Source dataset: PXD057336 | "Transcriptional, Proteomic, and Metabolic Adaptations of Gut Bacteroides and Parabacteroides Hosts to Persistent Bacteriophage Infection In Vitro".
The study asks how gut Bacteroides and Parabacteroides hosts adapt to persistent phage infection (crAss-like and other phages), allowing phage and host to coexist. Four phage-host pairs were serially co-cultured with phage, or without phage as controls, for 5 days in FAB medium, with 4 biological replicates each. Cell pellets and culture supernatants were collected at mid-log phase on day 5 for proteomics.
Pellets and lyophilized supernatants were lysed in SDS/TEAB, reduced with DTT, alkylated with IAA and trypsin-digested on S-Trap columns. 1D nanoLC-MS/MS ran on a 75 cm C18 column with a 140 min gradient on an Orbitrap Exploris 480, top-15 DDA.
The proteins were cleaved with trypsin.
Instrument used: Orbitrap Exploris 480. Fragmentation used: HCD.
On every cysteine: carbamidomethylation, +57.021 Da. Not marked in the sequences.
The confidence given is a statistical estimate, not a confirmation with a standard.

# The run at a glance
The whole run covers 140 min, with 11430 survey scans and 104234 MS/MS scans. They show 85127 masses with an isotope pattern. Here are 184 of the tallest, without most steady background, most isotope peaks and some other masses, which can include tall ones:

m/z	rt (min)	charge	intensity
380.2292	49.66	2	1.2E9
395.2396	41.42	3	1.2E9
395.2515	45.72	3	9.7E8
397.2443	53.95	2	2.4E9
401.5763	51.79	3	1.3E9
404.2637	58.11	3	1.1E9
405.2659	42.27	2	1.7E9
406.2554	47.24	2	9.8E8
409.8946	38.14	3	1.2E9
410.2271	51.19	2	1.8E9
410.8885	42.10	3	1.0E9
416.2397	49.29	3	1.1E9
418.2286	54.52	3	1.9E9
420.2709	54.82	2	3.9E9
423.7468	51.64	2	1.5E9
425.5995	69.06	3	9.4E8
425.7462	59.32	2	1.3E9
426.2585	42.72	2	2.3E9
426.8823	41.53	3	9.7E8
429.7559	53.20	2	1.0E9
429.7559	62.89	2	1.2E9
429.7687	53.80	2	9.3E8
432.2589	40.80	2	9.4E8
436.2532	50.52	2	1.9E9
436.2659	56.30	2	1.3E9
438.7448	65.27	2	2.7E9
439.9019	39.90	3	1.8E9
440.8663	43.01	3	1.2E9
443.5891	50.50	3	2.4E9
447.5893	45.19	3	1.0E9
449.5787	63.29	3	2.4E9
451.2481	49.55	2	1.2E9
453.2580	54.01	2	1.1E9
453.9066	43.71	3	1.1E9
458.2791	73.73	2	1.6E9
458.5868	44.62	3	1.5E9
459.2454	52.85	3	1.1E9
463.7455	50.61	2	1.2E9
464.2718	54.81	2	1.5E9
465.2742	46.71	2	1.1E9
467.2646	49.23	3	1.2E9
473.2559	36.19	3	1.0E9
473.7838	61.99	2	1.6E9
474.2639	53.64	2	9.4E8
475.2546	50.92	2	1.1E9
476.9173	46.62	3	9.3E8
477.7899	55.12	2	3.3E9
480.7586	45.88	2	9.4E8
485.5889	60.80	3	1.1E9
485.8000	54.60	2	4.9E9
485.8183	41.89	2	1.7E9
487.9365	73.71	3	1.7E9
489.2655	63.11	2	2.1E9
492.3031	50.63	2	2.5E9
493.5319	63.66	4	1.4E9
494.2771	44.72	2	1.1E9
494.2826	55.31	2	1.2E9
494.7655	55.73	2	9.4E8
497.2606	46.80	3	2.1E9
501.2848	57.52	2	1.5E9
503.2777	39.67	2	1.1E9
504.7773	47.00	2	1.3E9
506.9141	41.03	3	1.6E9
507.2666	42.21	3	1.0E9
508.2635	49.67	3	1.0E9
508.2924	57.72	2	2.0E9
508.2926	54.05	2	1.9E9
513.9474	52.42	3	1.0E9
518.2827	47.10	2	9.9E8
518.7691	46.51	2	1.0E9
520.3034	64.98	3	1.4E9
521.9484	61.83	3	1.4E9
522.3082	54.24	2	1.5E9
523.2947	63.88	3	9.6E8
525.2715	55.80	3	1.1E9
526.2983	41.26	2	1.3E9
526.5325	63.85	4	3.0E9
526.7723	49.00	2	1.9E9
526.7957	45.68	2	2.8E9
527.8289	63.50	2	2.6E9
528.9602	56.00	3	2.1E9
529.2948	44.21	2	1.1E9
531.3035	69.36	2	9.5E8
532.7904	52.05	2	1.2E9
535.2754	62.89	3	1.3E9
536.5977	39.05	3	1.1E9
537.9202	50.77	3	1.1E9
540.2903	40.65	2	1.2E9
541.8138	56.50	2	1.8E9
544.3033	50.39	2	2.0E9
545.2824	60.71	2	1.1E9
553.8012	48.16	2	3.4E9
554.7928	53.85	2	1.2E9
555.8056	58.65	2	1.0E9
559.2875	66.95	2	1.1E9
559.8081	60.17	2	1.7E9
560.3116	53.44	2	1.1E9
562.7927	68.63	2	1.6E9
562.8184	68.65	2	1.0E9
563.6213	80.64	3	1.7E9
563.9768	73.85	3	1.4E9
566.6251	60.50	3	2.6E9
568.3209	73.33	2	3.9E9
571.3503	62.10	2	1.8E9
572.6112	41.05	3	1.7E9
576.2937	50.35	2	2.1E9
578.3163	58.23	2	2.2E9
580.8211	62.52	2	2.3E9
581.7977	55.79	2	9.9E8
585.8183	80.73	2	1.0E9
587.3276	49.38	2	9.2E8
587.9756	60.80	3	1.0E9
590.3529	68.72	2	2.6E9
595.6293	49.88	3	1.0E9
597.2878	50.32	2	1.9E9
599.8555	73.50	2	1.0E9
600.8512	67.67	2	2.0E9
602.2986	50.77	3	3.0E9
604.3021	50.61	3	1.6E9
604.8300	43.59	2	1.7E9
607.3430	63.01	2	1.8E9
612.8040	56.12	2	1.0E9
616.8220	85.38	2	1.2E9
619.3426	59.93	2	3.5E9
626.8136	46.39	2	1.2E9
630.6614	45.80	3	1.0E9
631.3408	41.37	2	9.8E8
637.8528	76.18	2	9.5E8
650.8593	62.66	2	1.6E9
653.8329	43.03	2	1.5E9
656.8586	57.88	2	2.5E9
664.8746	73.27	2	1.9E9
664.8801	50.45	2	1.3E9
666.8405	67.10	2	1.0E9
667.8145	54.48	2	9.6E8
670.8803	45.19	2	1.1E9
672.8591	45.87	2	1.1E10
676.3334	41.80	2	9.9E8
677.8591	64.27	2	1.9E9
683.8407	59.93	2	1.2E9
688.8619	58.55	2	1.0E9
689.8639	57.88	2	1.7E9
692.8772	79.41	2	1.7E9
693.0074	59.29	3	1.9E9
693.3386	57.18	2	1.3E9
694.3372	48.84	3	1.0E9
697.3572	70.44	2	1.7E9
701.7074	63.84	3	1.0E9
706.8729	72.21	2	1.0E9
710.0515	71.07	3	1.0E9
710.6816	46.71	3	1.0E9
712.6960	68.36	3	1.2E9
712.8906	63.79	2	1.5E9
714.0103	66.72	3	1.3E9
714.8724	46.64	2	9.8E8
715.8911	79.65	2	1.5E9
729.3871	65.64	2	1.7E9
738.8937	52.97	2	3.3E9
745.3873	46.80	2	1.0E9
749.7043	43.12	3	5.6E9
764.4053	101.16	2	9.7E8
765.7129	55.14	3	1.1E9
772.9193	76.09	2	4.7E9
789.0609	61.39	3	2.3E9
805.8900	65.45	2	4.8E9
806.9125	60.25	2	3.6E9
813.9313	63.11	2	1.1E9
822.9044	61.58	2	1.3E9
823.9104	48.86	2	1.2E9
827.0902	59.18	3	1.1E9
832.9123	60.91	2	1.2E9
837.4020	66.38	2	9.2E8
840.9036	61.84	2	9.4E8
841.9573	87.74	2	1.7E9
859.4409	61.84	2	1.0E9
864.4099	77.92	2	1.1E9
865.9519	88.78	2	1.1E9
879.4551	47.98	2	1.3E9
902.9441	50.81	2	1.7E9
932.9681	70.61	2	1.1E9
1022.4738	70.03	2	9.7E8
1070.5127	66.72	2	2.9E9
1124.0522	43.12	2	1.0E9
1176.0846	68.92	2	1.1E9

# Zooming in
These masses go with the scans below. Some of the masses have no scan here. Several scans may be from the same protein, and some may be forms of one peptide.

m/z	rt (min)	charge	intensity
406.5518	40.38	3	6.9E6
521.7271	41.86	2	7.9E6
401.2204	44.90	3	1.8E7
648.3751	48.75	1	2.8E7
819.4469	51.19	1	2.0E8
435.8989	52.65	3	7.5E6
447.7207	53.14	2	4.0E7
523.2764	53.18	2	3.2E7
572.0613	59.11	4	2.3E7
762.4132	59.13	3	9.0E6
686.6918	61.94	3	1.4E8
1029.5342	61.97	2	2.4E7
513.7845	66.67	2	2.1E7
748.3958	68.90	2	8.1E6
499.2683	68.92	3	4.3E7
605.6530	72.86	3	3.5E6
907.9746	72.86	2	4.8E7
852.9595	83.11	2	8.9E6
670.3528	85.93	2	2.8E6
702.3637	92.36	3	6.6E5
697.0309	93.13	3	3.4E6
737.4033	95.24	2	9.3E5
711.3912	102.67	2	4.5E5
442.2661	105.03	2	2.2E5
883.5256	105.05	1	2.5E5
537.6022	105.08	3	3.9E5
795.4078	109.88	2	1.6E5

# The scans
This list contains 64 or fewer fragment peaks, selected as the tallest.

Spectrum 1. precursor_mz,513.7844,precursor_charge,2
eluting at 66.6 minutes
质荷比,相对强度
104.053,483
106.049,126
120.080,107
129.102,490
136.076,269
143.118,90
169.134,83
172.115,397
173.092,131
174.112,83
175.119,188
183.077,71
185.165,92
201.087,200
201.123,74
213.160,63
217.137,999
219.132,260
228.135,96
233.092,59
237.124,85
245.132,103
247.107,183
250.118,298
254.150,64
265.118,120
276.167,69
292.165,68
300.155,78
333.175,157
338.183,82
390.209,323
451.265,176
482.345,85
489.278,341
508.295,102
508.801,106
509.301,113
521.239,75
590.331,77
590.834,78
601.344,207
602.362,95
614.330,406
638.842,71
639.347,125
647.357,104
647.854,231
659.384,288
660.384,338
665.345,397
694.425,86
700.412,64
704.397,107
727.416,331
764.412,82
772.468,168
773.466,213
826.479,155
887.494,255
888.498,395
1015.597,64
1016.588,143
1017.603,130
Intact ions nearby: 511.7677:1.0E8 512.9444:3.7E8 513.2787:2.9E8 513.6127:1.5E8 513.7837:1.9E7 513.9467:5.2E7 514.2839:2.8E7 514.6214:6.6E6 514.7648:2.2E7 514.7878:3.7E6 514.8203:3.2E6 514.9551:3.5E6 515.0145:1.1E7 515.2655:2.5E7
Call: EAVLYIYR
Confidence in the match: very strong
Lower-ranked matches: none found
From: DNA-directed RNA polymerase subunit beta (rpoB, A0A4Q5HJ40, Bacteroides intestinalis)
Labelled peaks: Imm-Y at 136.076; a2 at 173.092; y1 at 175.119; b2-H2O at 183.077; b2 at 201.087; b3 at 300.155; y2 at 338.183; y3 at 451.265; y4 at 614.330; y5 at 727.416; y6 at 826.479
Probable co-eluting peptide: MINYKDLGLVNTR (3+, m/z 512.94): b2 at 245.132; y2 at 276.167; y3 at 390.209; y4 at 489.278; y5 at 602.362; y6 at 659.384; y7 at 772.468; y8 at 887.494

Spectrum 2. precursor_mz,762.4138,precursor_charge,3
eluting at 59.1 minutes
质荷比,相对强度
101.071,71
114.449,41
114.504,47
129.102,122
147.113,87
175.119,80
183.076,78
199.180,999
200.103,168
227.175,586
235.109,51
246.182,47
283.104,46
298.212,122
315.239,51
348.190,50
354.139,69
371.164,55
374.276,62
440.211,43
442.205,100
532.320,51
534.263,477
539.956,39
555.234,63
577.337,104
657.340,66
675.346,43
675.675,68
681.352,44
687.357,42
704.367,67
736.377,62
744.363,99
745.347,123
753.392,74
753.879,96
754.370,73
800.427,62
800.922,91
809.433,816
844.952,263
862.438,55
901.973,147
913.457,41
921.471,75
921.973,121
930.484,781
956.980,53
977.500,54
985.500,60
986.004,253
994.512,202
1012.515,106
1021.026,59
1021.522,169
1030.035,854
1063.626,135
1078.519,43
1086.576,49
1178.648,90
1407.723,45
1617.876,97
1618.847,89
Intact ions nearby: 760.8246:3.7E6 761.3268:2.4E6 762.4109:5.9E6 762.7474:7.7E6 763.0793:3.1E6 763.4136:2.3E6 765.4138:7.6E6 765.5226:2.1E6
Call: IIAQGNAPLNDDGTFIRDKVK
Confidence in the match: very strong
Lower-ranked matches: none found
From: DNA-directed RNA polymerase subunit beta (rpoB, A0A4Q5HJ40, Bacteroides intestinalis)
Labelled peaks: Imm-Q at 101.071; y1-H2O at 129.102; y1 at 147.113; a2 at 199.180; internal AQ at 200.103; b2 at 227.175; y2 at 246.182; b3 at 298.212; internal AQGN at 371.164; y3 at 374.276; internal PLND at 440.211; y9(2+) at 532.320; y12(2+) at 704.367; y14-H2O(2+) at 800.427; y14-NH3(2+) at 800.922; y14(2+) at 809.433; y15(2+) at 844.952; y16(2+) at 901.973; y17-H2O(2+) at 921.471; y17-NH3(2+) at 921.973; y17(2+) at 930.484; y18-H2O(2+) at 985.500; y18-NH3(2+) at 986.004; y18(2+) at 994.512; y19-H2O(2+) at 1021.026; y19-NH3(2+) at 1021.522; y19(2+) at 1030.035; y9 at 1063.626; y20(2+) at 1086.576; y10 at 1178.648; y12 at 1407.723

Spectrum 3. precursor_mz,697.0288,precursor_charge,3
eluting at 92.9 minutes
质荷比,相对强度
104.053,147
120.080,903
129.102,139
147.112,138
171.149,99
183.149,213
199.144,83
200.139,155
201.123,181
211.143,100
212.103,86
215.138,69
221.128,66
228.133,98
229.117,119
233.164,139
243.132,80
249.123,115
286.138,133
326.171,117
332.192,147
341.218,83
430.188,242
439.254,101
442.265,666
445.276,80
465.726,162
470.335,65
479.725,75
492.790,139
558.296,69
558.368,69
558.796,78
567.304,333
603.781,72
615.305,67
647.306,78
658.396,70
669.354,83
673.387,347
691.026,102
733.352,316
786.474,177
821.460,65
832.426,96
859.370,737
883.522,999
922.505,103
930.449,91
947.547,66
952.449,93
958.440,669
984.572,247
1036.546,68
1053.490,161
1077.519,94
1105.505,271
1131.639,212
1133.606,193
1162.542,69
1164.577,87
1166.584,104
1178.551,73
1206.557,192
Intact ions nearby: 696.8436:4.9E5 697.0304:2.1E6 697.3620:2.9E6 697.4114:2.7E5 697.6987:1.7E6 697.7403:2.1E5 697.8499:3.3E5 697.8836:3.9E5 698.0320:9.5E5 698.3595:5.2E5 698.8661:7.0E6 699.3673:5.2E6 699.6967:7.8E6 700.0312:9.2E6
Call: MNVRDNEVFTPIDLINAK
Confidence in the match: very strong
Lower-ranked matches: none found
From: DNA-directed RNA polymerase subunit beta (rpoB, A0A4Q5HJ40, Bacteroides intestinalis)
Labelled peaks: Imm-M at 104.053; Imm-F at 120.080; y1-H2O at 129.102; y1 at 147.112; internal PI-CO at 183.149; y2-H2O at 200.139; y2-NH3 at 201.123; internal PI at 211.143; internal FT-CO at 221.128; internal IN at 228.133; internal FT at 249.123; internal PID at 326.171; y3 at 332.192; internal LIN at 341.218; b7(2+) at 430.188; internal PIDL at 439.254; y8(2+) at 442.265; y4 at 445.276; b8(2+) at 479.725; y9(2+) at 492.790; b10(2+) at 603.781; y6 at 673.387; prec-H2O(3+) at 691.026; y7 at 786.474; b7 at 859.370; y8 at 883.522; y16(2+) at 922.505; a8 at 930.449; b8 at 958.440; y9 at 984.572; a9 at 1077.519; b9 at 1105.505; y10 at 1131.639; b10 at 1206.557
Probable co-eluting peptide: DLGFQVPDINM[Oxidation]K (2+, m/z 696.84): b2 at 229.117; b3 at 286.138; y6 at 733.352; y7 at 832.426; y10 at 1164.577

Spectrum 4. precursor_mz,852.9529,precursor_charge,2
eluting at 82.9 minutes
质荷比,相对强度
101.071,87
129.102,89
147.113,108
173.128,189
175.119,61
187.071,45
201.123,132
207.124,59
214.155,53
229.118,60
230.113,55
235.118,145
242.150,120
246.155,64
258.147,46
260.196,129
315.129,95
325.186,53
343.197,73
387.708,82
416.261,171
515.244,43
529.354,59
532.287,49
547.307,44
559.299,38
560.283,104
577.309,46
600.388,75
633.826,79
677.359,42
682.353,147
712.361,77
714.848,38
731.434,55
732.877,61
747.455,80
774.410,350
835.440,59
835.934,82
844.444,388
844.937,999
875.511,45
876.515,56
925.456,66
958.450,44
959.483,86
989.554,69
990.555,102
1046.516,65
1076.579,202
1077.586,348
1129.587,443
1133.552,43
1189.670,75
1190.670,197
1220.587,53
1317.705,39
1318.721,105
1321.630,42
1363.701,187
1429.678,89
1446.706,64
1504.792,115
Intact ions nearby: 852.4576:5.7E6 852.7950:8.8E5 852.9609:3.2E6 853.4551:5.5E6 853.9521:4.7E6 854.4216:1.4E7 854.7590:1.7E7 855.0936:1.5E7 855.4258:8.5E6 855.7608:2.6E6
Call: TVGEQLSN[Deamidated]QFAIGLAR
Confidence in the match: strong
Lower-ranked matches: none found
From: DNA-directed RNA polymerase subunit beta (rpoB, A0A4Q5HJ40, Bacteroides intestinalis)
Labelled peaks: Imm-Q at 101.071; a2 at 173.128; y1 at 175.119; b2 at 201.123; internal AIG at 242.150; y2 at 246.155; b3 at 258.147; internal GEQ at 315.129; y4 at 416.261; b5 at 515.244; y5 at 529.354; y6 at 600.388; y7 at 747.455; prec-NH3(2+) at 844.444; y8 at 875.511; b9 at 958.450; y9 at 990.555; y10 at 1077.586; y11 at 1190.670; y12 at 1318.721; y14 at 1504.792

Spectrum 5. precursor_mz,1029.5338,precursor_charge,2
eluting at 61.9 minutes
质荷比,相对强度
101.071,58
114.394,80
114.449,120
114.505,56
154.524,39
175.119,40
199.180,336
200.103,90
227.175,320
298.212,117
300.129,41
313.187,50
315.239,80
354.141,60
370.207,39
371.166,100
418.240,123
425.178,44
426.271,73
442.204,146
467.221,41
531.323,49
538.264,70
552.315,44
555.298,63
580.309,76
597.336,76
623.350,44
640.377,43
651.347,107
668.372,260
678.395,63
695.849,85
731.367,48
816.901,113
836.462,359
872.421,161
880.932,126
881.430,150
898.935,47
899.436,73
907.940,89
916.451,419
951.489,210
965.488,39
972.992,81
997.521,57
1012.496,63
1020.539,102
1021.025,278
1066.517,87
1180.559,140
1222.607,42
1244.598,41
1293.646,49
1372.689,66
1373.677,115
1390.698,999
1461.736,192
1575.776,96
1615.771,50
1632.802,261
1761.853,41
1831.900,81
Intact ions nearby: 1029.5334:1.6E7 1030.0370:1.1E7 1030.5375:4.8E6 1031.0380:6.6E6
Against scan 2, this peptide measures about 227.17 Da lighter. Shared peaks include that scan's b2 and b3. Shifted by that mass, divided by the ion's charge: scan 2's y9 to 836.462 (y7 here), y10 to 951.489 (y8 here), y12 to 1180.559 (y10 here), y14(2+) to 695.849 (y12(2+) here), y15(2+) to 731.367 (y13(2+) here).
Call: IIAQGNAPLNDDGTFIRDK
Confidence in the match: very strong
Lower-ranked matches: none found
From: DNA-directed RNA polymerase subunit beta (rpoB, A0A4Q5HJ40, Bacteroides intestinalis)
Labelled peaks: Imm-Q at 101.071; a2 at 199.180; internal AQ at 200.103; b2 at 227.175; b3 at 298.212; internal QGN at 300.129; internal IAQ at 313.187; internal IAQG at 370.207; internal AQGN at 371.166; y3 at 418.240; b4 at 426.271; y4 at 531.323; b6-NH3 at 580.309; b6 at 597.336; a7 at 640.377; b7-NH3 at 651.347; b7 at 668.372; y5 at 678.395; y12(2+) at 695.849; y13(2+) at 731.367; y15(2+) at 816.901; y7 at 836.462; y16-NH3(2+) at 872.421; y16(2+) at 880.932; y16(2+) M+1 at 881.430; y17-NH3(2+) at 907.940; y17(2+) at 916.451; y8 at 951.489; y18(2+) at 972.992; prec-H2O(2+) at 1020.539; prec-NH3(2+) at 1021.025; y9 at 1066.517; y10 at 1180.559; b12 at 1222.607; y11 at 1293.646; y12-H2O at 1372.689; y12-NH3 at 1373.677; y12 at 1390.698; y13 at 1461.736; y14 at 1575.776; y15-NH3 at 1615.771; y15 at 1632.802; y17 at 1831.900

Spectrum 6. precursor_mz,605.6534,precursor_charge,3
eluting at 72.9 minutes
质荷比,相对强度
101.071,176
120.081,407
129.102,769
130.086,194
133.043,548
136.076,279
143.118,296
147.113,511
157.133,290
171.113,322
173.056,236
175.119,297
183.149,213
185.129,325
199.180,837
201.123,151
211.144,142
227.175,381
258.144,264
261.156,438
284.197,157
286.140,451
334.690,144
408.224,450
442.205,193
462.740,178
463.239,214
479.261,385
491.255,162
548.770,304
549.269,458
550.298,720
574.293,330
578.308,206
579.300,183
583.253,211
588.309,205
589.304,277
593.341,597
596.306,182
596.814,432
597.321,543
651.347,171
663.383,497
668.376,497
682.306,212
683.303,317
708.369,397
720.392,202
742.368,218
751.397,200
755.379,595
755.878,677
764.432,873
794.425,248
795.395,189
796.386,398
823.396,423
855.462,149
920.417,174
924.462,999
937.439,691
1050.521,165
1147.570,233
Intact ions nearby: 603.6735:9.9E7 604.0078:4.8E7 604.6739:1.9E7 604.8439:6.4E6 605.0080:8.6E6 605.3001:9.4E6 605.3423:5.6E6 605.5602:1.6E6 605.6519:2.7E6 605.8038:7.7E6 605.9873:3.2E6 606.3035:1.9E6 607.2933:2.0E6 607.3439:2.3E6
Relative to scan 5, this peptide measures about 243.11 Da lighter. Recurring here: that scan's b2 and b7. Shifted by that mass: that scan's y3 to 175.119 (y1 here), y7 to 593.341 (y5 here), y8 to 708.369 (y6 here), y9 to 823.396 (y7 here), y10 to 937.439 (y8 here).
Call: IIAQGNAPLNDDGTFIR
Confidence in the match: very strong
Lower-ranked matches: none found
From: DNA-directed RNA polymerase subunit beta (rpoB, A0A4Q5HJ40, Bacteroides intestinalis)
Labelled peaks: Imm-Q at 101.071; Imm-F at 120.081; y1 at 175.119; a2 at 199.180; b2 at 227.175; y10(2+) at 574.293; y5 at 593.341; b7-NH3 at 651.347; b7 at 668.376; y6 at 708.369; y7 at 823.396; y8-NH3 at 920.417; y8 at 937.439; y9 at 1050.521; y10 at 1147.570

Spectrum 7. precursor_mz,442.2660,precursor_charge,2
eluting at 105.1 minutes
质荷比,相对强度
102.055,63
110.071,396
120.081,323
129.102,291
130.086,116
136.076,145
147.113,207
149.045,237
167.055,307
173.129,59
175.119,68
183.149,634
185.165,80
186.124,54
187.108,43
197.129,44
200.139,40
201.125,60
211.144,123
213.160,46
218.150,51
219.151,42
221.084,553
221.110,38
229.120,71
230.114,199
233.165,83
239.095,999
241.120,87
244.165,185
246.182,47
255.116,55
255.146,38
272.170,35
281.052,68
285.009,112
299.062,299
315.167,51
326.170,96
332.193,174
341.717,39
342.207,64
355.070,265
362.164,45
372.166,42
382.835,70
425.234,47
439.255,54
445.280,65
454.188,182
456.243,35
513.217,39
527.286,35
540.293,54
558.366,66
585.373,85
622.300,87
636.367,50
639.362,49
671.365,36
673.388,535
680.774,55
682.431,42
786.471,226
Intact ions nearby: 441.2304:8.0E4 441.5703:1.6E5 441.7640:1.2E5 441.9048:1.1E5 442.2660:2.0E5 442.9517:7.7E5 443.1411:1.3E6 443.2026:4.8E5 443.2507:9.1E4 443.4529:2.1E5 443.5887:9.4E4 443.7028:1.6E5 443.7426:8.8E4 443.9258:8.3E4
Relative to scan 3, this peptide measures about 1205.55 Da lighter. Recurring here: scan 3's y1, y3, y4, y6 and y7.
Call: PIDLINAK
Confidence in the match: very strong
Lower-ranked matches: none found
From: DNA-directed RNA polymerase subunit beta (rpoB, A0A4Q5HJ40, Bacteroides intestinalis)
Labelled peaks: y1-H2O at 129.102; y1-NH3 at 130.086; y1 at 147.113; a2 at 183.149; y2-H2O at 200.139; y2-NH3 at 201.125; b2 at 211.144; y2 at 218.150; y3-NH3 at 315.167; b3 at 326.170; y3 at 332.193; b4 at 439.255; y4 at 445.280; internal DLIN at 456.243; y5 at 558.366; y6 at 673.388; y7 at 786.471

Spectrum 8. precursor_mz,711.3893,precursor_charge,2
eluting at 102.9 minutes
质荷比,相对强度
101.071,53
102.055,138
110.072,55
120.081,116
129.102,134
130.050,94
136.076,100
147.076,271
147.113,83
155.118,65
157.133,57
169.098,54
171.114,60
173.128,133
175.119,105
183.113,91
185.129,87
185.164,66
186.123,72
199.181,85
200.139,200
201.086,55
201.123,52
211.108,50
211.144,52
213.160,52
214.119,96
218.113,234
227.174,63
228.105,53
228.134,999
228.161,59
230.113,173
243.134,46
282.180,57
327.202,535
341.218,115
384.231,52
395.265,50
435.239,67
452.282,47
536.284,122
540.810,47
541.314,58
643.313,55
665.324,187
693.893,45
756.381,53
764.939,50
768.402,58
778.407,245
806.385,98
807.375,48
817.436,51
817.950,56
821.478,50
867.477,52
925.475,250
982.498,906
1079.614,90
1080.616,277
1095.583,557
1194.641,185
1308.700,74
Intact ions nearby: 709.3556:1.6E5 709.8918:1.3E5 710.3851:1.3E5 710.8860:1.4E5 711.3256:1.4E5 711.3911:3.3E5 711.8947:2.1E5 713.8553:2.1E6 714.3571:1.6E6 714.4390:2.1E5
Call: INVLGFIETPYR
Confidence in the match: strong
Lower-ranked matches: none found
From: DNA-directed RNA polymerase subunit beta (rpoB, A0A4Q5HJ40, Bacteroides intestinalis)
Labelled peaks: Imm-E at 102.055; Imm-F at 120.081; Imm-Y at 136.076; internal LG at 171.114; y1 at 175.119; internal VL-CO at 185.164; internal NV-CO at 186.123; a2 at 200.139; b2-NH3 at 211.108; internal VL at 213.160; internal NV at 214.119; b2 at 228.134; internal IE at 243.134; b3 at 327.202; y3 at 435.239; y4 at 536.284; y5 at 665.324; y6 at 778.407; y7 at 925.475; y8 at 982.498; y9 at 1095.583; y10 at 1194.641; y11 at 1308.700

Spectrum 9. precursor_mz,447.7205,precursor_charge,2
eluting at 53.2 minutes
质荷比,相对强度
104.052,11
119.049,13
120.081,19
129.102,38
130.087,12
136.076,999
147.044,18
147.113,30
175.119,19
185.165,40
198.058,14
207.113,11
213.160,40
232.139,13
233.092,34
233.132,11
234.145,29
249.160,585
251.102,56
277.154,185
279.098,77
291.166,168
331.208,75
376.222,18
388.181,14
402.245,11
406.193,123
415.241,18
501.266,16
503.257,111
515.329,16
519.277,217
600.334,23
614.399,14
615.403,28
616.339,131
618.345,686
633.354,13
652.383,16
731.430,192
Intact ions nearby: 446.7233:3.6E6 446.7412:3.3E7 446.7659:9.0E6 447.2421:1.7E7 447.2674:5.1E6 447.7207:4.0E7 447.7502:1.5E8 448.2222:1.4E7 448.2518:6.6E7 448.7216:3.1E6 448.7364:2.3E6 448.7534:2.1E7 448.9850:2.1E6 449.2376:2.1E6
Call: YDLGDVGR
Confidence in the match: very strong
Lower-ranked matches: none found
From: DNA-directed RNA polymerase subunit beta (rpoB, A0A4Q5HJ40, Bacteroides intestinalis)
Labelled peaks: Imm-Y at 136.076; y1 at 175.119; y2 at 232.139; a2 at 251.102; b2 at 279.098; y3 at 331.208; y5 at 503.257; y6 at 616.339
Probable co-eluting peptide: YLVLDGSK (2+, m/z 447.75): y1 at 147.113; y2 at 234.145; b2 at 277.154; y3 at 291.166; b3 at 376.222; y4 at 406.193; y5 at 519.277; y6 at 618.345; y7 at 731.430

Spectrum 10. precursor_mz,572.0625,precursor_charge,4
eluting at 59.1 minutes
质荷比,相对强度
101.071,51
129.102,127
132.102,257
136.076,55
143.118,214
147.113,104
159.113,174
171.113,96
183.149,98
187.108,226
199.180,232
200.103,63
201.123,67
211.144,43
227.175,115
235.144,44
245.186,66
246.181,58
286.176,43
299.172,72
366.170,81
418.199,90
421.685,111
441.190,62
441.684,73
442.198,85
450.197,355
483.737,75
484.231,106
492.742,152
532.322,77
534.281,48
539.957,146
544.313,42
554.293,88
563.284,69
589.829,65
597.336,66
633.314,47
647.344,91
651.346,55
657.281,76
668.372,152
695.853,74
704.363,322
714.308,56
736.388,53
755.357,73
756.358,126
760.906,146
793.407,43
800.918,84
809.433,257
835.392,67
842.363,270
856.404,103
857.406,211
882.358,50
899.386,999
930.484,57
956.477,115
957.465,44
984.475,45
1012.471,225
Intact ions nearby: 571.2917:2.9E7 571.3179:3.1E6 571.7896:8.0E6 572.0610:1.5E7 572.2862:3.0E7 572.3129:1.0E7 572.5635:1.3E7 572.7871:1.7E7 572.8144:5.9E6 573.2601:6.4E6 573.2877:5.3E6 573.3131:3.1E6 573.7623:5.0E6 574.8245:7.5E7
Same neutral mass as scan 2, in a different charge state and at about the same time. The peaks in common include that scan's b2, y1, y2, y12(2+), y14(2+) and y17(2+).
Call: IIAQGNAPLNDDGTFIRDKVK
Confidence in the match: very strong
Lower-ranked matches: none found
From: DNA-directed RNA polymerase subunit beta (rpoB, A0A4Q5HJ40, Bacteroides intestinalis)
Labelled peaks: Imm-Q at 101.071; y1-H2O at 129.102; y1 at 147.113; a2 at 199.180; b2 at 227.175; y2 at 246.181; y14(3+) at 539.957; y10(2+) at 589.829; b6 at 597.336; y11(2+) at 647.344; b7-NH3 at 651.346; b7 at 668.372; y12-NH3(2+) at 695.853; y12(2+) at 704.363; y13(2+) at 760.906; y14-NH3(2+) at 800.918; y14(2+) at 809.433; y17(2+) at 930.484; b18(2+) at 956.477
Probable co-eluting peptide: VAHAMM[Oxidation]GQGII (2+, m/z 572.29): y1 at 132.102; b2 at 171.113; y2 at 245.186; b6 at 657.281; b7 at 714.308; b8 at 842.363; b9 at 899.386; b10 at 1012.471

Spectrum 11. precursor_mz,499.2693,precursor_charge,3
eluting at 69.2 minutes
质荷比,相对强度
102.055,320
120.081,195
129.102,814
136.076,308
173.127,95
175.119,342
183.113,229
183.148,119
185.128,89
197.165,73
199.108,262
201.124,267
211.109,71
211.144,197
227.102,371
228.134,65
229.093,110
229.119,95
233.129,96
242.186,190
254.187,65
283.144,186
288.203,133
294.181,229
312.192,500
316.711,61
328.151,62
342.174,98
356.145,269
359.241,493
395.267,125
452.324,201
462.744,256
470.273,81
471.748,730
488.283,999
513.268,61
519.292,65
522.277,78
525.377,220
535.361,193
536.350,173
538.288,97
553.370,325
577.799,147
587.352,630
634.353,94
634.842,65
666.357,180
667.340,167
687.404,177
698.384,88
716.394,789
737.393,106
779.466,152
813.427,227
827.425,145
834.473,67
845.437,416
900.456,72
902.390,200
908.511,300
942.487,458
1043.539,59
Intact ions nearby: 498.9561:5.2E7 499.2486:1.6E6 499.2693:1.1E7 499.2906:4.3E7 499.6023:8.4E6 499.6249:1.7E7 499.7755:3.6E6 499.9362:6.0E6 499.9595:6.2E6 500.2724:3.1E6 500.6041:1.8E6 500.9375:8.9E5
Call: EVINNLFFSEKR
Confidence in the match: very strong
Lower-ranked matches: none found
From: DNA-directed RNA polymerase subunit beta (rpoB, A0A4Q5HJ40, Bacteroides intestinalis)
Labelled peaks: a1 at 102.055; Imm-F at 120.081; y1 at 175.119; a2 at 201.124; b2-H2O at 211.109; b2 at 229.119; y4 at 519.292; y9(2+) at 577.799; y10(2+) at 634.353; y5 at 666.357; y6 at 813.427; y7-H2O at 908.511
Probable co-eluting peptide: KIPLTPEEVEALR (3+, m/z 498.96): b2 at 242.186; y2 at 288.203; y3 at 359.241; b4 at 452.324; y4 at 488.283; b5 at 553.370; y5 at 587.352; y6 at 716.394; b7 at 779.466; y7 at 845.437; y8 at 942.487; y9 at 1043.539

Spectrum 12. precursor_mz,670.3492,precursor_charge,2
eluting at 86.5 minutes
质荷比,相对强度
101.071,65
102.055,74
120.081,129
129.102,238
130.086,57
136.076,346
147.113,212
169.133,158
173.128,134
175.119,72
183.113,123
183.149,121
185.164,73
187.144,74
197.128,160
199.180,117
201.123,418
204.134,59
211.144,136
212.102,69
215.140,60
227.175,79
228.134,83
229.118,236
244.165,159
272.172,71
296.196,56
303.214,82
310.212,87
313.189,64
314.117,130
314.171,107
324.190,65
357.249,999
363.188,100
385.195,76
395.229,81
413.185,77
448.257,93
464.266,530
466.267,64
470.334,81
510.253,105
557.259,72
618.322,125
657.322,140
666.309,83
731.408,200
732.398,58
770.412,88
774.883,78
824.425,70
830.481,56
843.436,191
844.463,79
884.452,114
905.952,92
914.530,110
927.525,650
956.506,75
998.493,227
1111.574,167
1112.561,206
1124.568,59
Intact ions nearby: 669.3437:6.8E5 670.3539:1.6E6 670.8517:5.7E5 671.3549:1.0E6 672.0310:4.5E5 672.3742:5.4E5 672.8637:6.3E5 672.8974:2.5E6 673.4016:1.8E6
Against scan 11, the neutral mass is about 156.10 Da lighter. Recurring here: scan 11's b2. Moved by the same mass: scan 11's y4 to 363.188 (y3 here), y5 to 510.253 (y4 here), y6 to 657.322 (y5 here).
Call: EVINNLFFSEK
Confidence in the match: very strong
Lower-ranked matches: none found
From: DNA-directed RNA polymerase subunit beta (rpoB, A0A4Q5HJ40, Bacteroides intestinalis)
Labelled peaks: a1 at 102.055; Imm-F at 120.081; y1-H2O at 129.102; y1-NH3 at 130.086; y1 at 147.113; a2 at 201.123; b2 at 229.118; b3-H2O at 324.190; y3 at 363.188; y4 at 510.253; y5 at 657.322; y6 at 770.412; y7 at 884.452; y8 at 998.493; y9 at 1111.574

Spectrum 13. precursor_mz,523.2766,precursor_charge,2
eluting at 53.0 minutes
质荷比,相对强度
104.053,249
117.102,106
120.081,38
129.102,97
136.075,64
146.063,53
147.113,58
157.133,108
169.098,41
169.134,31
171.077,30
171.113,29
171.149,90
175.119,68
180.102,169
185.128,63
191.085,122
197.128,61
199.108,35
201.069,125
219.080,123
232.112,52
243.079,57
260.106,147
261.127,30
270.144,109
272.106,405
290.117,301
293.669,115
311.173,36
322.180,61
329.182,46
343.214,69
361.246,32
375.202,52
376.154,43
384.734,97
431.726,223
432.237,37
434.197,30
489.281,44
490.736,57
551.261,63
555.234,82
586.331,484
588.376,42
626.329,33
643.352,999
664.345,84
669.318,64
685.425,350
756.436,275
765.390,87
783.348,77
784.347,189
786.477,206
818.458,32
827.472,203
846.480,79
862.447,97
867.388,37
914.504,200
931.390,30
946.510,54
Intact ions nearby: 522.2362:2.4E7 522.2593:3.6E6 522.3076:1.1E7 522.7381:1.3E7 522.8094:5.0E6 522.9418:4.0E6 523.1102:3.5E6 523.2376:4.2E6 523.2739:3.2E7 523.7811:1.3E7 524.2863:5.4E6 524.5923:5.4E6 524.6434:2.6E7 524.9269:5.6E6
Call: MSALGPGGLSR
Confidence in the match: very strong
Lower-ranked matches: none found
From: DNA-directed RNA polymerase subunit beta (rpoB, A0A4Q5HJ40, Bacteroides intestinalis)
Labelled peaks: Imm-M at 104.053; internal AL-CO at 157.133; internal LG at 171.113; y1 at 175.119; internal AL at 185.128; a2 at 191.085; b2-H2O at 201.069; b2 at 219.080; b3-H2O at 272.106; b3 at 290.117; y6(2+) at 293.669; y7(2+) at 322.180; internal SALG at 329.182; y5 at 489.281; y6 at 586.331; y7-NH3 at 626.329; y7 at 643.352; y8 at 756.436; y9 at 827.472; y10 at 914.504

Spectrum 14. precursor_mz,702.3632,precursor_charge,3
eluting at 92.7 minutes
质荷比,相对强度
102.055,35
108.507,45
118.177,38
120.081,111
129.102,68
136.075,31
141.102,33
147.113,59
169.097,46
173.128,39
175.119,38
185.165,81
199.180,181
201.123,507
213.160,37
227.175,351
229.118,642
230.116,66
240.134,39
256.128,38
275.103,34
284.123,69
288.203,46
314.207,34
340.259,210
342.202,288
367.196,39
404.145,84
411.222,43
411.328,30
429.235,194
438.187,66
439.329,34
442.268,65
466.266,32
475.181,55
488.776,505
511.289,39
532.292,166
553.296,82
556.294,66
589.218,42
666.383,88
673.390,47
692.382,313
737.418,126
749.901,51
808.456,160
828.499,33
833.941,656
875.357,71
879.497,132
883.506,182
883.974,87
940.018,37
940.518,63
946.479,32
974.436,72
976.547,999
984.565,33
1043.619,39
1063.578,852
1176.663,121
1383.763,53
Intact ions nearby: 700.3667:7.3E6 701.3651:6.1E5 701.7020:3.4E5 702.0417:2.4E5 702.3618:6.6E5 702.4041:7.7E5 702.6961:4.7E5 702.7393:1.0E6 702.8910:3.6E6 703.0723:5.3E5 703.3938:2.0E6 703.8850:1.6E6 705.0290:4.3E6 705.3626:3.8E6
Relative to scan 3, this peptide measures about 16.00 Da heavier. The peaks in common include that scan's y1, y6, y8(2+) and y9. Shifted by that mass, divided by the ion's charge: that scan's b7 to 875.357, b7(2+) to 438.187, b8 to 974.436.
Call: M[Oxidation]NVRDNEVFTPIDLINAK
Confidence in the match: strong
Lower-ranked matches: none found
From: DNA-directed RNA polymerase subunit beta (rpoB, A0A4Q5HJ40, Bacteroides intestinalis)
Labelled peaks: Imm-E at 102.055; Imm-F at 120.081; y1-H2O at 129.102; y1 at 147.113; y2-NH3 at 201.123; b7(2+) at 438.187; y8(2+) at 442.268; y6 at 673.390; b7 at 875.357; b8 at 974.436; y9 at 984.565
Probable co-eluting peptide: DLISPAAALSVGYK (2+, m/z 702.89): b2 at 229.118; b3 at 342.202; y3 at 367.196; b4 at 429.235; y4 at 466.266; y5 at 553.296; y6 at 666.383; y7 at 737.418; y8 at 808.456; y9 at 879.497; y10 at 976.547; y11 at 1063.578; y12 at 1176.663

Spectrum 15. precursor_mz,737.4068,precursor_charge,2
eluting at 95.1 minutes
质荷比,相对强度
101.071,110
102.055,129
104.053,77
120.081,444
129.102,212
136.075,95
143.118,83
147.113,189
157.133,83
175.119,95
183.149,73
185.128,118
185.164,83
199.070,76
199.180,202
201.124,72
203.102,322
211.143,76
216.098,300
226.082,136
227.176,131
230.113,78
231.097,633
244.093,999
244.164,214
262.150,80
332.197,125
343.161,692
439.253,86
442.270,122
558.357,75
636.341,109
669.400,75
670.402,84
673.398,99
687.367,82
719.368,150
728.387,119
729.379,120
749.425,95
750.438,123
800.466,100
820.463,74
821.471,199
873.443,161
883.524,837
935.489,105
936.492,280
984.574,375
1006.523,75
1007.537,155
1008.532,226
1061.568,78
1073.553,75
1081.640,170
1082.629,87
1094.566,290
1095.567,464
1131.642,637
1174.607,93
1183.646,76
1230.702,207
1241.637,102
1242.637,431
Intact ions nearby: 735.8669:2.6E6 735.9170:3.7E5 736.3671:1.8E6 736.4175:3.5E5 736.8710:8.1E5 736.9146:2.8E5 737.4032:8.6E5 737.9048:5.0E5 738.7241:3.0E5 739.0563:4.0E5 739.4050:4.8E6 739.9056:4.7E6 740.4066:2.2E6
Against scan 7, the neutral mass is about 590.28 Da heavier. Recurring here: that scan's y1, y3, y5 and y6.
Call: NEVFTPIDLINAK
Confidence in the match: strong
Lower-ranked matches: none found
From: DNA-directed RNA polymerase subunit beta (rpoB, A0A4Q5HJ40, Bacteroides intestinalis)
Labelled peaks: Imm-E at 102.055; Imm-F at 120.081; y1-H2O at 129.102; y1 at 147.113; internal PI-CO at 183.149; internal LI-CO at 199.180; y2-NH3 at 201.124; internal PI at 211.143; a2 at 216.098; b2-H2O at 226.082; internal LI at 227.176; b2 at 244.093; y3 at 332.197; b3 at 343.161; internal PIDL at 439.253; y8(2+) at 442.270; y5 at 558.357; y6 at 673.398; prec-H2O(2+) at 728.387; y8 at 883.524; y9 at 984.574; y10 at 1131.642; y11 at 1230.702

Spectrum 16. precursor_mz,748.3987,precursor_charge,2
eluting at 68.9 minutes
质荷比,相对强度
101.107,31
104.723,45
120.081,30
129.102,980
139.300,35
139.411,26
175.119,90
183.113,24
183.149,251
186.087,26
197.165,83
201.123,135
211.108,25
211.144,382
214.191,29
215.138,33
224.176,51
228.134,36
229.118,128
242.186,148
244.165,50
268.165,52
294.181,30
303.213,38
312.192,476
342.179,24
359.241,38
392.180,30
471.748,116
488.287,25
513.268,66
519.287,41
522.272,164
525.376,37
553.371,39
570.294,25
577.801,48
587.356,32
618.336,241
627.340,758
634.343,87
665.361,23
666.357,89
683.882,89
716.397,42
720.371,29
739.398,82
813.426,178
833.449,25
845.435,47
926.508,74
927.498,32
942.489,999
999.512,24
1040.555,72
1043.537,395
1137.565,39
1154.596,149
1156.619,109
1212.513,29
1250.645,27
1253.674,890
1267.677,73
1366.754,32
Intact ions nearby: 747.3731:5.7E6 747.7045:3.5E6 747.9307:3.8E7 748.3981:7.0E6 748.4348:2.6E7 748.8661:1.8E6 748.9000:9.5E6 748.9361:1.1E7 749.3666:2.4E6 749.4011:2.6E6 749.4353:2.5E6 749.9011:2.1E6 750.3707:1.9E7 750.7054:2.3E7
Same neutral mass as scan 11, in a different charge state and at about the same time. Shared peaks include scan 11's b2, y1, y4, y5, y6, y9(2+) and y10(2+).
Call: EVINNLFFSEKR
Confidence in the match: very strong
Lower-ranked matches: none found
From: DNA-directed RNA polymerase subunit beta (rpoB, A0A4Q5HJ40, Bacteroides intestinalis)
Labelled peaks: Imm-K at 101.107; Imm-F at 120.081; y1 at 175.119; a2 at 201.123; b2-H2O at 211.108; b2 at 229.118; y2 at 303.213; y4 at 519.287; b5 at 570.294; y9(2+) at 577.801; y10(2+) at 634.343; b6-H2O at 665.361; y5 at 666.357; y11(2+) at 683.882; prec-H2O(2+) at 739.398; y6 at 813.426; y7 at 926.508; y8 at 1040.555; y9-NH3 at 1137.565; y9 at 1154.596; y10-NH3 at 1250.645; y10 at 1267.677; y11 at 1366.754
Probable co-eluting peptide: KIPLTPEEVEALR (2+, m/z 747.93): b2 at 242.186; y3 at 359.241; b5 at 553.371; y6 at 716.397; y7 at 845.435; y8 at 942.489; y9 at 1043.537; y10 at 1156.619; y11 at 1253.674

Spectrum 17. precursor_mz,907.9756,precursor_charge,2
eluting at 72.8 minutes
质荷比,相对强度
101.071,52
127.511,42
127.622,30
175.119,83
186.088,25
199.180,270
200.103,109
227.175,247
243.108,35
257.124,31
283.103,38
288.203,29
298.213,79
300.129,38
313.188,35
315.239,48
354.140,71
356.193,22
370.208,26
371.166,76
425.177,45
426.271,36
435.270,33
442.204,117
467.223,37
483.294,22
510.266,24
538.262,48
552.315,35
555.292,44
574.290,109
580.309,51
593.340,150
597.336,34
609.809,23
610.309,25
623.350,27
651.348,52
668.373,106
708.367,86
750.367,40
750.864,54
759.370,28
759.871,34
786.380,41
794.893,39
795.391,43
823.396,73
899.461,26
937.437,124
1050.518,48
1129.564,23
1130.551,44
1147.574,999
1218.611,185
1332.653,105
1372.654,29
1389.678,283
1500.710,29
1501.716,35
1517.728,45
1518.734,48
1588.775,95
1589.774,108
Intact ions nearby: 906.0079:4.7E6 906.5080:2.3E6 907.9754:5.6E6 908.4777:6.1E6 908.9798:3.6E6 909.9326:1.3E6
The same neutral mass as scan 6, at another charge and at about the same time. Shared peaks include scan 6's y1, y5, y6, y7, y8, y9, y10 and y10(2+).
Call: IIAQGNAPLNDDGTFIR
Confidence in the match: very strong
Lower-ranked matches: none found
From: DNA-directed RNA polymerase subunit beta (rpoB, A0A4Q5HJ40, Bacteroides intestinalis)
Labelled peaks: Imm-Q at 101.071; y1 at 175.119; internal QG at 186.088; a2 at 199.180; internal AQ at 200.103; b2 at 227.175; internal GNA at 243.108; internal AQG at 257.124; y2 at 288.203; b3 at 298.213; internal QGN at 300.129; internal IAQ at 313.188; internal IAQG at 370.208; internal AQGN at 371.166; b4 at 426.271; y3 at 435.270; b5 at 483.294; y10(2+) at 574.290; b6-NH3 at 580.309; y5 at 593.340; b6 at 597.336; y11(2+) at 609.809; y11(2+) M+1 at 610.309; b7-NH3 at 651.348; b7 at 668.373; y6 at 708.367; y14-H2O(2+) at 750.367; y14-NH3(2+) at 750.864; y14(2+) at 759.370; y14(2+) M+1 at 759.871; y15-NH3(2+) at 786.380; y15(2+) at 794.893; y15(2+) M+1 at 795.391; y7 at 823.396; prec-NH3(2+) at 899.461; y8 at 937.437; y9 at 1050.518; y10-H2O at 1129.564; y10-NH3 at 1130.551; y10 at 1147.574; y11 at 1218.611; y12 at 1332.653; y13-NH3 at 1372.654; y13 at 1389.678; y14-NH3 at 1500.710; y14-NH3 M+1 at 1501.716; y14 at 1517.728; y14 M+1 at 1518.734; y15 at 1588.775; y15 M+1 at 1589.774

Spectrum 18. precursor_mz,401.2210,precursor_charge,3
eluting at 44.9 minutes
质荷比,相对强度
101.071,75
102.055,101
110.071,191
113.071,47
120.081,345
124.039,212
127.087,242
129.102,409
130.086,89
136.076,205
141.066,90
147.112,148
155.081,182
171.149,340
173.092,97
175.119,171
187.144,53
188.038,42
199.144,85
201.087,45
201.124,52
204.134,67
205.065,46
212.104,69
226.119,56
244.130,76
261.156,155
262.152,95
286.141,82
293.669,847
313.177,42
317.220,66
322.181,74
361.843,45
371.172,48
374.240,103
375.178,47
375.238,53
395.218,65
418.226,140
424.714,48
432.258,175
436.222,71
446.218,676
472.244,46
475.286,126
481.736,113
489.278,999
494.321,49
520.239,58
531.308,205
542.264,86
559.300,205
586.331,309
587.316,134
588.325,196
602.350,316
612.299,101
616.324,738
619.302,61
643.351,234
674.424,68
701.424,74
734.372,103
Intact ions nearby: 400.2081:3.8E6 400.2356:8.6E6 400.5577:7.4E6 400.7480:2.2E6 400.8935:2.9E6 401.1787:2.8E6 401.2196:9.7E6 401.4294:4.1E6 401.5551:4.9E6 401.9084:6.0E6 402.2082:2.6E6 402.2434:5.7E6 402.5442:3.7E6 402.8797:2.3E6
Compared with scan 13, this peptide measures about 156.10 Da heavier. The peaks in common include that scan's y1, y5, y6, y6(2+), y7 and y7(2+). Shifted by that mass: that scan's b2 to 375.178 (b3 here), b3 to 446.218 (b4 here).
Call: RMSALGPGGLSR
Confidence in the match: very strong
Lower-ranked matches: none found
From: DNA-directed RNA polymerase subunit beta (rpoB, A0A4Q5HJ40, Bacteroides intestinalis)
Labelled peaks: internal GP-CO at 127.087; internal GP at 155.081; y1 at 175.119; internal LS at 201.124; internal GPG at 212.104; y2 at 262.152; y6(2+) at 293.669; y7-H2O(2+) at 313.177; y7(2+) at 322.181; b3 at 375.178; y3 at 375.238; prec-H2O(3+) at 395.218; a4 at 418.226; y4 at 432.258; b4 at 446.218; y5 at 489.278; a5 at 531.308; b5 at 559.300; y6 at 586.331; a6 at 588.325; b6 at 616.324; y7 at 643.351

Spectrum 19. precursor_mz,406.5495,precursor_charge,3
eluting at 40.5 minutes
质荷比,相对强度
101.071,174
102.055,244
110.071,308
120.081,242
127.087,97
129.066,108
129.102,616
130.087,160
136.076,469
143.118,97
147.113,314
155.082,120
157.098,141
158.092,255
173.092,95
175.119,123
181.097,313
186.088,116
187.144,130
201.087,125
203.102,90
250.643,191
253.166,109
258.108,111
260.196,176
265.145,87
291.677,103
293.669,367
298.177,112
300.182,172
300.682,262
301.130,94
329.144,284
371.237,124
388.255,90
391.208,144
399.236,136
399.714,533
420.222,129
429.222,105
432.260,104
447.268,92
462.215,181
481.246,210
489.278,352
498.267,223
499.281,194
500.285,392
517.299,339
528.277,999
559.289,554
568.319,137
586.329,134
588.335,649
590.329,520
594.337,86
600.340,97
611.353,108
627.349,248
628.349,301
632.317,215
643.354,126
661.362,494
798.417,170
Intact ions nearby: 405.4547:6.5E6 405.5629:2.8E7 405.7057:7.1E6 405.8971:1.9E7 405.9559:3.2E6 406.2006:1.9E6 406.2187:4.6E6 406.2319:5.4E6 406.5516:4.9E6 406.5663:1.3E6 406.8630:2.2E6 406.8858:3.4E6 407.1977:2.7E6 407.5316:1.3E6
Against scan 18, this peptide measures about 15.99 Da heavier. Recurring here: that scan's y1, y4, y5, y6, y6(2+) and y7. Moved by the same mass: scan 18's b4 to 462.215, b6 to 632.317.
Call: RM[Oxidation]SALGPGGLSR
Confidence in the match: strong
Lower-ranked matches: none found
From: DNA-directed RNA polymerase subunit beta (rpoB, A0A4Q5HJ40, Bacteroides intestinalis)
Labelled peaks: y1-NH3 at 158.092; y1 at 175.119; y6(2+) at 293.669; y4 at 432.260; b4 at 462.215; y5 at 489.278; y6-H2O at 568.319; y6 at 586.329; b6 at 632.317; y7 at 643.354
Probable co-eluting peptide: LREEVAEQIK (3+, m/z 405.56): y1 at 147.113; y2 at 260.196; y3 at 388.255; b3 at 399.236; y4 at 517.299; b4 at 528.277; y5 at 588.335; b5 at 627.349

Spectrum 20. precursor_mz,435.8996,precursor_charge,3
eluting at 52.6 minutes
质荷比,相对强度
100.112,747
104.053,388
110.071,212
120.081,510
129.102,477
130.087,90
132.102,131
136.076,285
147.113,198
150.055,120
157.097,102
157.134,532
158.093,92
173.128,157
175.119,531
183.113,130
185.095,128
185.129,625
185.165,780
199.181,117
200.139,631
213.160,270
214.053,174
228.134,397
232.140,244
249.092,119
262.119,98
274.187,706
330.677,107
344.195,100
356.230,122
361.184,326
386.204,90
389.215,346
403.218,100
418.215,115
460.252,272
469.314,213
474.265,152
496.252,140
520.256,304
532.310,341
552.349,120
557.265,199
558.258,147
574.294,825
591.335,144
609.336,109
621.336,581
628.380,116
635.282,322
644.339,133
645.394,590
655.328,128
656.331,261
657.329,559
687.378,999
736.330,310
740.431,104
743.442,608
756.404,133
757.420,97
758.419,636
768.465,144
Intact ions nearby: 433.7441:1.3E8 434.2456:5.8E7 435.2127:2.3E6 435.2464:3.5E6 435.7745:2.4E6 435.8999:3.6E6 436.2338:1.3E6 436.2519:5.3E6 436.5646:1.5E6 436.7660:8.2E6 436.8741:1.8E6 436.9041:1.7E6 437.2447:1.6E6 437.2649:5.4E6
Call: KLNLTTDMDVR
Confidence in the match: very strong
Lower-ranked matches: none found
From: DNA-directed RNA polymerase subunit beta (rpoB, A0A4Q5HJ40, Bacteroides intestinalis)
Labelled peaks: Imm-M at 104.053; y1-NH3 at 158.093; y1 at 175.119; y2 at 274.187; b3 at 356.230; y3 at 389.215; b4 at 469.314; y4 at 520.256; b5-H2O at 552.349; y5 at 635.282; y6 at 736.330
Probable co-eluting peptide: LALNVEGR (2+, m/z 436.25): b2 at 185.129; y2 at 232.140; y3 at 361.184; y4 at 460.252; y5 at 574.294; y6 at 687.378; y7 at 758.419

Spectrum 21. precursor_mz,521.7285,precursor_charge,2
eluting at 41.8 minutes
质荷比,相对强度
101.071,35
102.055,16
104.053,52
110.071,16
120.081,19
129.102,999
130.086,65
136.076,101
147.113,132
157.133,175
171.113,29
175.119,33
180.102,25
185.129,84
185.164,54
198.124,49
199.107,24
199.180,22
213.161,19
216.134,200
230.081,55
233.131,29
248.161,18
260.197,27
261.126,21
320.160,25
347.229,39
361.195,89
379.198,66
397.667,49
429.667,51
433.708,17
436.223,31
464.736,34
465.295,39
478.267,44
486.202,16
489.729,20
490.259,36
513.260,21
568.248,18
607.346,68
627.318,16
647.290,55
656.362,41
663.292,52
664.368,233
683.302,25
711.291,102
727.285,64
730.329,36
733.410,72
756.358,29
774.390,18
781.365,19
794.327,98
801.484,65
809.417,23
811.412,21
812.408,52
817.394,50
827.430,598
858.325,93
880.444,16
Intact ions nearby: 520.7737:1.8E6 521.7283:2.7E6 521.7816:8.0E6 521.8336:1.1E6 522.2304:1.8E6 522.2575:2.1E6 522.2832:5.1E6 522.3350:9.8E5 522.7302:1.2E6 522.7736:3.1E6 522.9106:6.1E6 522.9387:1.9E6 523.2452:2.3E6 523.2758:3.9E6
Call: ALM[Oxidation]GSNM[Oxidation]MR
Confidence in the match: weak
Lower-ranked matches: ALM[Oxidation]GSNMM[Oxidation]R, very weak; ALMGSNM[Oxidation]M[Oxidation]R, very weak
Positional isomers that this scan does not fully resolve.
From: DNA-directed RNA polymerase subunit beta (rpoB, A0A4Q5HJ40, Bacteroides intestinalis)
Labelled peaks (best match): Imm-M at 104.053; a2 at 157.133; y1 at 175.119; b2 at 185.129; y7-CH4SO(2+) at 397.667; y7(2+) at 429.667; prec-CH4SO(2+) at 489.729; y6-CH4SO at 647.290; y6 at 711.291; y7-CH4SO at 794.327; y7 at 858.325
Probable co-eluting peptide: SKYGPYSLK (2+, m/z 521.78): y1 at 147.113; b2 at 216.134; y2 at 260.197; y3 at 347.229; b3 at 379.198; y5 at 607.346; y6 at 664.368; y7 at 827.430

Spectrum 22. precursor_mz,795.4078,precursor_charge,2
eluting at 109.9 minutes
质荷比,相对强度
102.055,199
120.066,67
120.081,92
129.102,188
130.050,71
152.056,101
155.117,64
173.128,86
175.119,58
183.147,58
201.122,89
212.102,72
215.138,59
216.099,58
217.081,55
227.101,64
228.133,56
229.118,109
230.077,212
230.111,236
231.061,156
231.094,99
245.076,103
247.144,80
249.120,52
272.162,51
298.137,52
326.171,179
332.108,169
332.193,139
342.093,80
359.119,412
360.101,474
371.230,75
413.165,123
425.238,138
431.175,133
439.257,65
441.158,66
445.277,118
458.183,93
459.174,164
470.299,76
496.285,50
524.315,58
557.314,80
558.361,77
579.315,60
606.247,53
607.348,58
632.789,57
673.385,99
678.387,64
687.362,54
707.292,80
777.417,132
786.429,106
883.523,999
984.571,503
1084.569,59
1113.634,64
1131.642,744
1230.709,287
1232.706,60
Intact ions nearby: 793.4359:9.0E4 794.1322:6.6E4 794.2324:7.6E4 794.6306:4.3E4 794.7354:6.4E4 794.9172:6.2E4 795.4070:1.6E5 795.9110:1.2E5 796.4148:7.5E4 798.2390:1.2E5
Against scan 15, the neutral mass is about 116.00 Da heavier. The peaks in common include that scan's y3, y5, y6, y8, y9, y10 and y11. Moved by the same mass: that scan's b2 to 360.101 (b3 here), b3 to 459.174 (b4 here).
Call: DN[Deamidated]EVFTPIDLINAK
Confidence in the match: very strong
Lower-ranked matches: none found
From: DNA-directed RNA polymerase subunit beta (rpoB, A0A4Q5HJ40, Bacteroides intestinalis)
Labelled peaks: Imm-E at 102.055; Imm-F at 120.081; y1-H2O at 129.102; y2-NH3 at 201.122; internal N[Deamidated]E-CO at 217.081; internal IN at 228.133; internal EV at 229.118; b2 at 231.061; internal N[Deamidated]E at 245.076; internal VF at 247.144; internal PID at 326.171; a3 at 332.108; y3 at 332.193; b3-H2O at 342.093; b3 at 360.101; a4 at 431.175; internal PIDL at 439.257; b4-H2O at 441.158; y4 at 445.277; b4 at 459.174; y10-H2O(2+) at 557.314; y5 at 558.361; b5 at 606.247; y11-NH3(2+) at 607.348; y6 at 673.385; b6 at 707.292; y8 at 883.523; y9 at 984.571; y10-H2O at 1113.634; y10 at 1131.642; y11 at 1230.709

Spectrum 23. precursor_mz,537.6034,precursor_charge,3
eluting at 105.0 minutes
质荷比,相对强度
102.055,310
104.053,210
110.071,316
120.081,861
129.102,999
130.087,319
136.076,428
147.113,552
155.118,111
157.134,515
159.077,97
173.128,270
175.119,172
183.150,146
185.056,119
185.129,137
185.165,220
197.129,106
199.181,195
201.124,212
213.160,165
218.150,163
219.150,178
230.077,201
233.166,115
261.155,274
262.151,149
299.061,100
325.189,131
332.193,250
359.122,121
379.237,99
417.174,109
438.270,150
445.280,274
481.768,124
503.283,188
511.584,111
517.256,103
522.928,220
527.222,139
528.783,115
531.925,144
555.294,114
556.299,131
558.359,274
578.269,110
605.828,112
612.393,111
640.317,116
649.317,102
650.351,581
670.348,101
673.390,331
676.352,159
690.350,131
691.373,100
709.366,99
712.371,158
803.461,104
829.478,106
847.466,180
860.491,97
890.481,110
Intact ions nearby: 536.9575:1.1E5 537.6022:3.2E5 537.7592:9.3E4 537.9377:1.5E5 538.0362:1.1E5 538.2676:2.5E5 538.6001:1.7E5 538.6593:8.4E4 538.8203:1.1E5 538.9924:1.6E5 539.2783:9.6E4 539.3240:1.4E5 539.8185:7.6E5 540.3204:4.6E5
Against scan 22, this peptide measures about 20.99 Da heavier. Shared peaks include that scan's y3, y4 and y5.
Call: DNEVFTPIDLINAK + a sodium ion in place of a proton (+21.982 Da) (site open)
Confidence in the match: strong
Lower-ranked matches: none found
From: DNA-directed RNA polymerase subunit beta (rpoB, A0A4Q5HJ40, Bacteroides intestinalis)
Labelled peaks: Imm-E at 102.055; Imm-F at 120.081; y1-H2O at 129.102; y1-NH3 at 130.087; y1 at 147.113; y2-NH3 at 201.124; y2 at 218.150; b2 at 230.077; y3 at 332.193; b3 at 359.122; y4 at 445.280; prec-NH3(3+) at 531.925; y5 at 558.359; y12(2+) at 691.373

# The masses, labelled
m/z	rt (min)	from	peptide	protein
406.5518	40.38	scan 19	RM[Oxidation]SALGPGGLSR	rpoB
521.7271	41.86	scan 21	ALM[Oxidation]GSNM[Oxidation]MR (site uncertain)	rpoB
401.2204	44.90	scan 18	RMSALGPGGLSR	rpoB
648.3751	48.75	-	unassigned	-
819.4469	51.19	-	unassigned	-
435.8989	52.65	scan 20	KLNLTTDMDVR	rpoB
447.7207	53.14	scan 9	YDLGDVGR	rpoB
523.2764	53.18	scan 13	MSALGPGGLSR	rpoB
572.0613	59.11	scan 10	IIAQGNAPLNDDGTFIRDKVK	rpoB
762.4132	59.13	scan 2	IIAQGNAPLNDDGTFIRDKVK	rpoB
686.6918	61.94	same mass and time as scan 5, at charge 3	IIAQGNAPLNDDGTFIRDK	rpoB
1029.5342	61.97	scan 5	IIAQGNAPLNDDGTFIRDK	rpoB
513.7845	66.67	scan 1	EAVLYIYR	rpoB
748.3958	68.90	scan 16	EVINNLFFSEKR	rpoB
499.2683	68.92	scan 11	EVINNLFFSEKR	rpoB
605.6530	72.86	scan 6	IIAQGNAPLNDDGTFIR	rpoB
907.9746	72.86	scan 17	IIAQGNAPLNDDGTFIR	rpoB
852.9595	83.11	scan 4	TVGEQLSN[Deamidated]QFAIGLAR	rpoB
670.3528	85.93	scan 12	EVINNLFFSEK	rpoB
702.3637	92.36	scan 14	M[Oxidation]NVRDNEVFTPIDLINAK	rpoB
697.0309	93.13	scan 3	MNVRDNEVFTPIDLINAK	rpoB
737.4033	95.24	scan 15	NEVFTPIDLINAK	rpoB
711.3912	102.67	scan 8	INVLGFIETPYR	rpoB
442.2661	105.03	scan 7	PIDLINAK	rpoB
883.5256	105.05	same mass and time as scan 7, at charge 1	PIDLINAK	rpoB
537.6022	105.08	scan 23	DNEVFTPIDLINAK and a sodium ion in place of a proton (+21.982 Da), position not fixed by the fragments	rpoB
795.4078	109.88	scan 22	DN[Deamidated]EVFTPIDLINAK	rpoB

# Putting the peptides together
- Scans 1, 2, 3, 4, 5, 6, 7, 8, 9, 10, 11, 12, 13, 14, 15, 16, 17, 18, 19, 20, 21, 22 and 23: 17 peptides of DNA-directed RNA polymerase subunit beta (rpoB, A0A4Q5HJ40, Bacteroides intestinalis). These scans cover residues 322-329, 344-363, 369-379, 416-431, 440-457, 490-501, 542-553, 579-599 and 643-651 of its 1270 residues.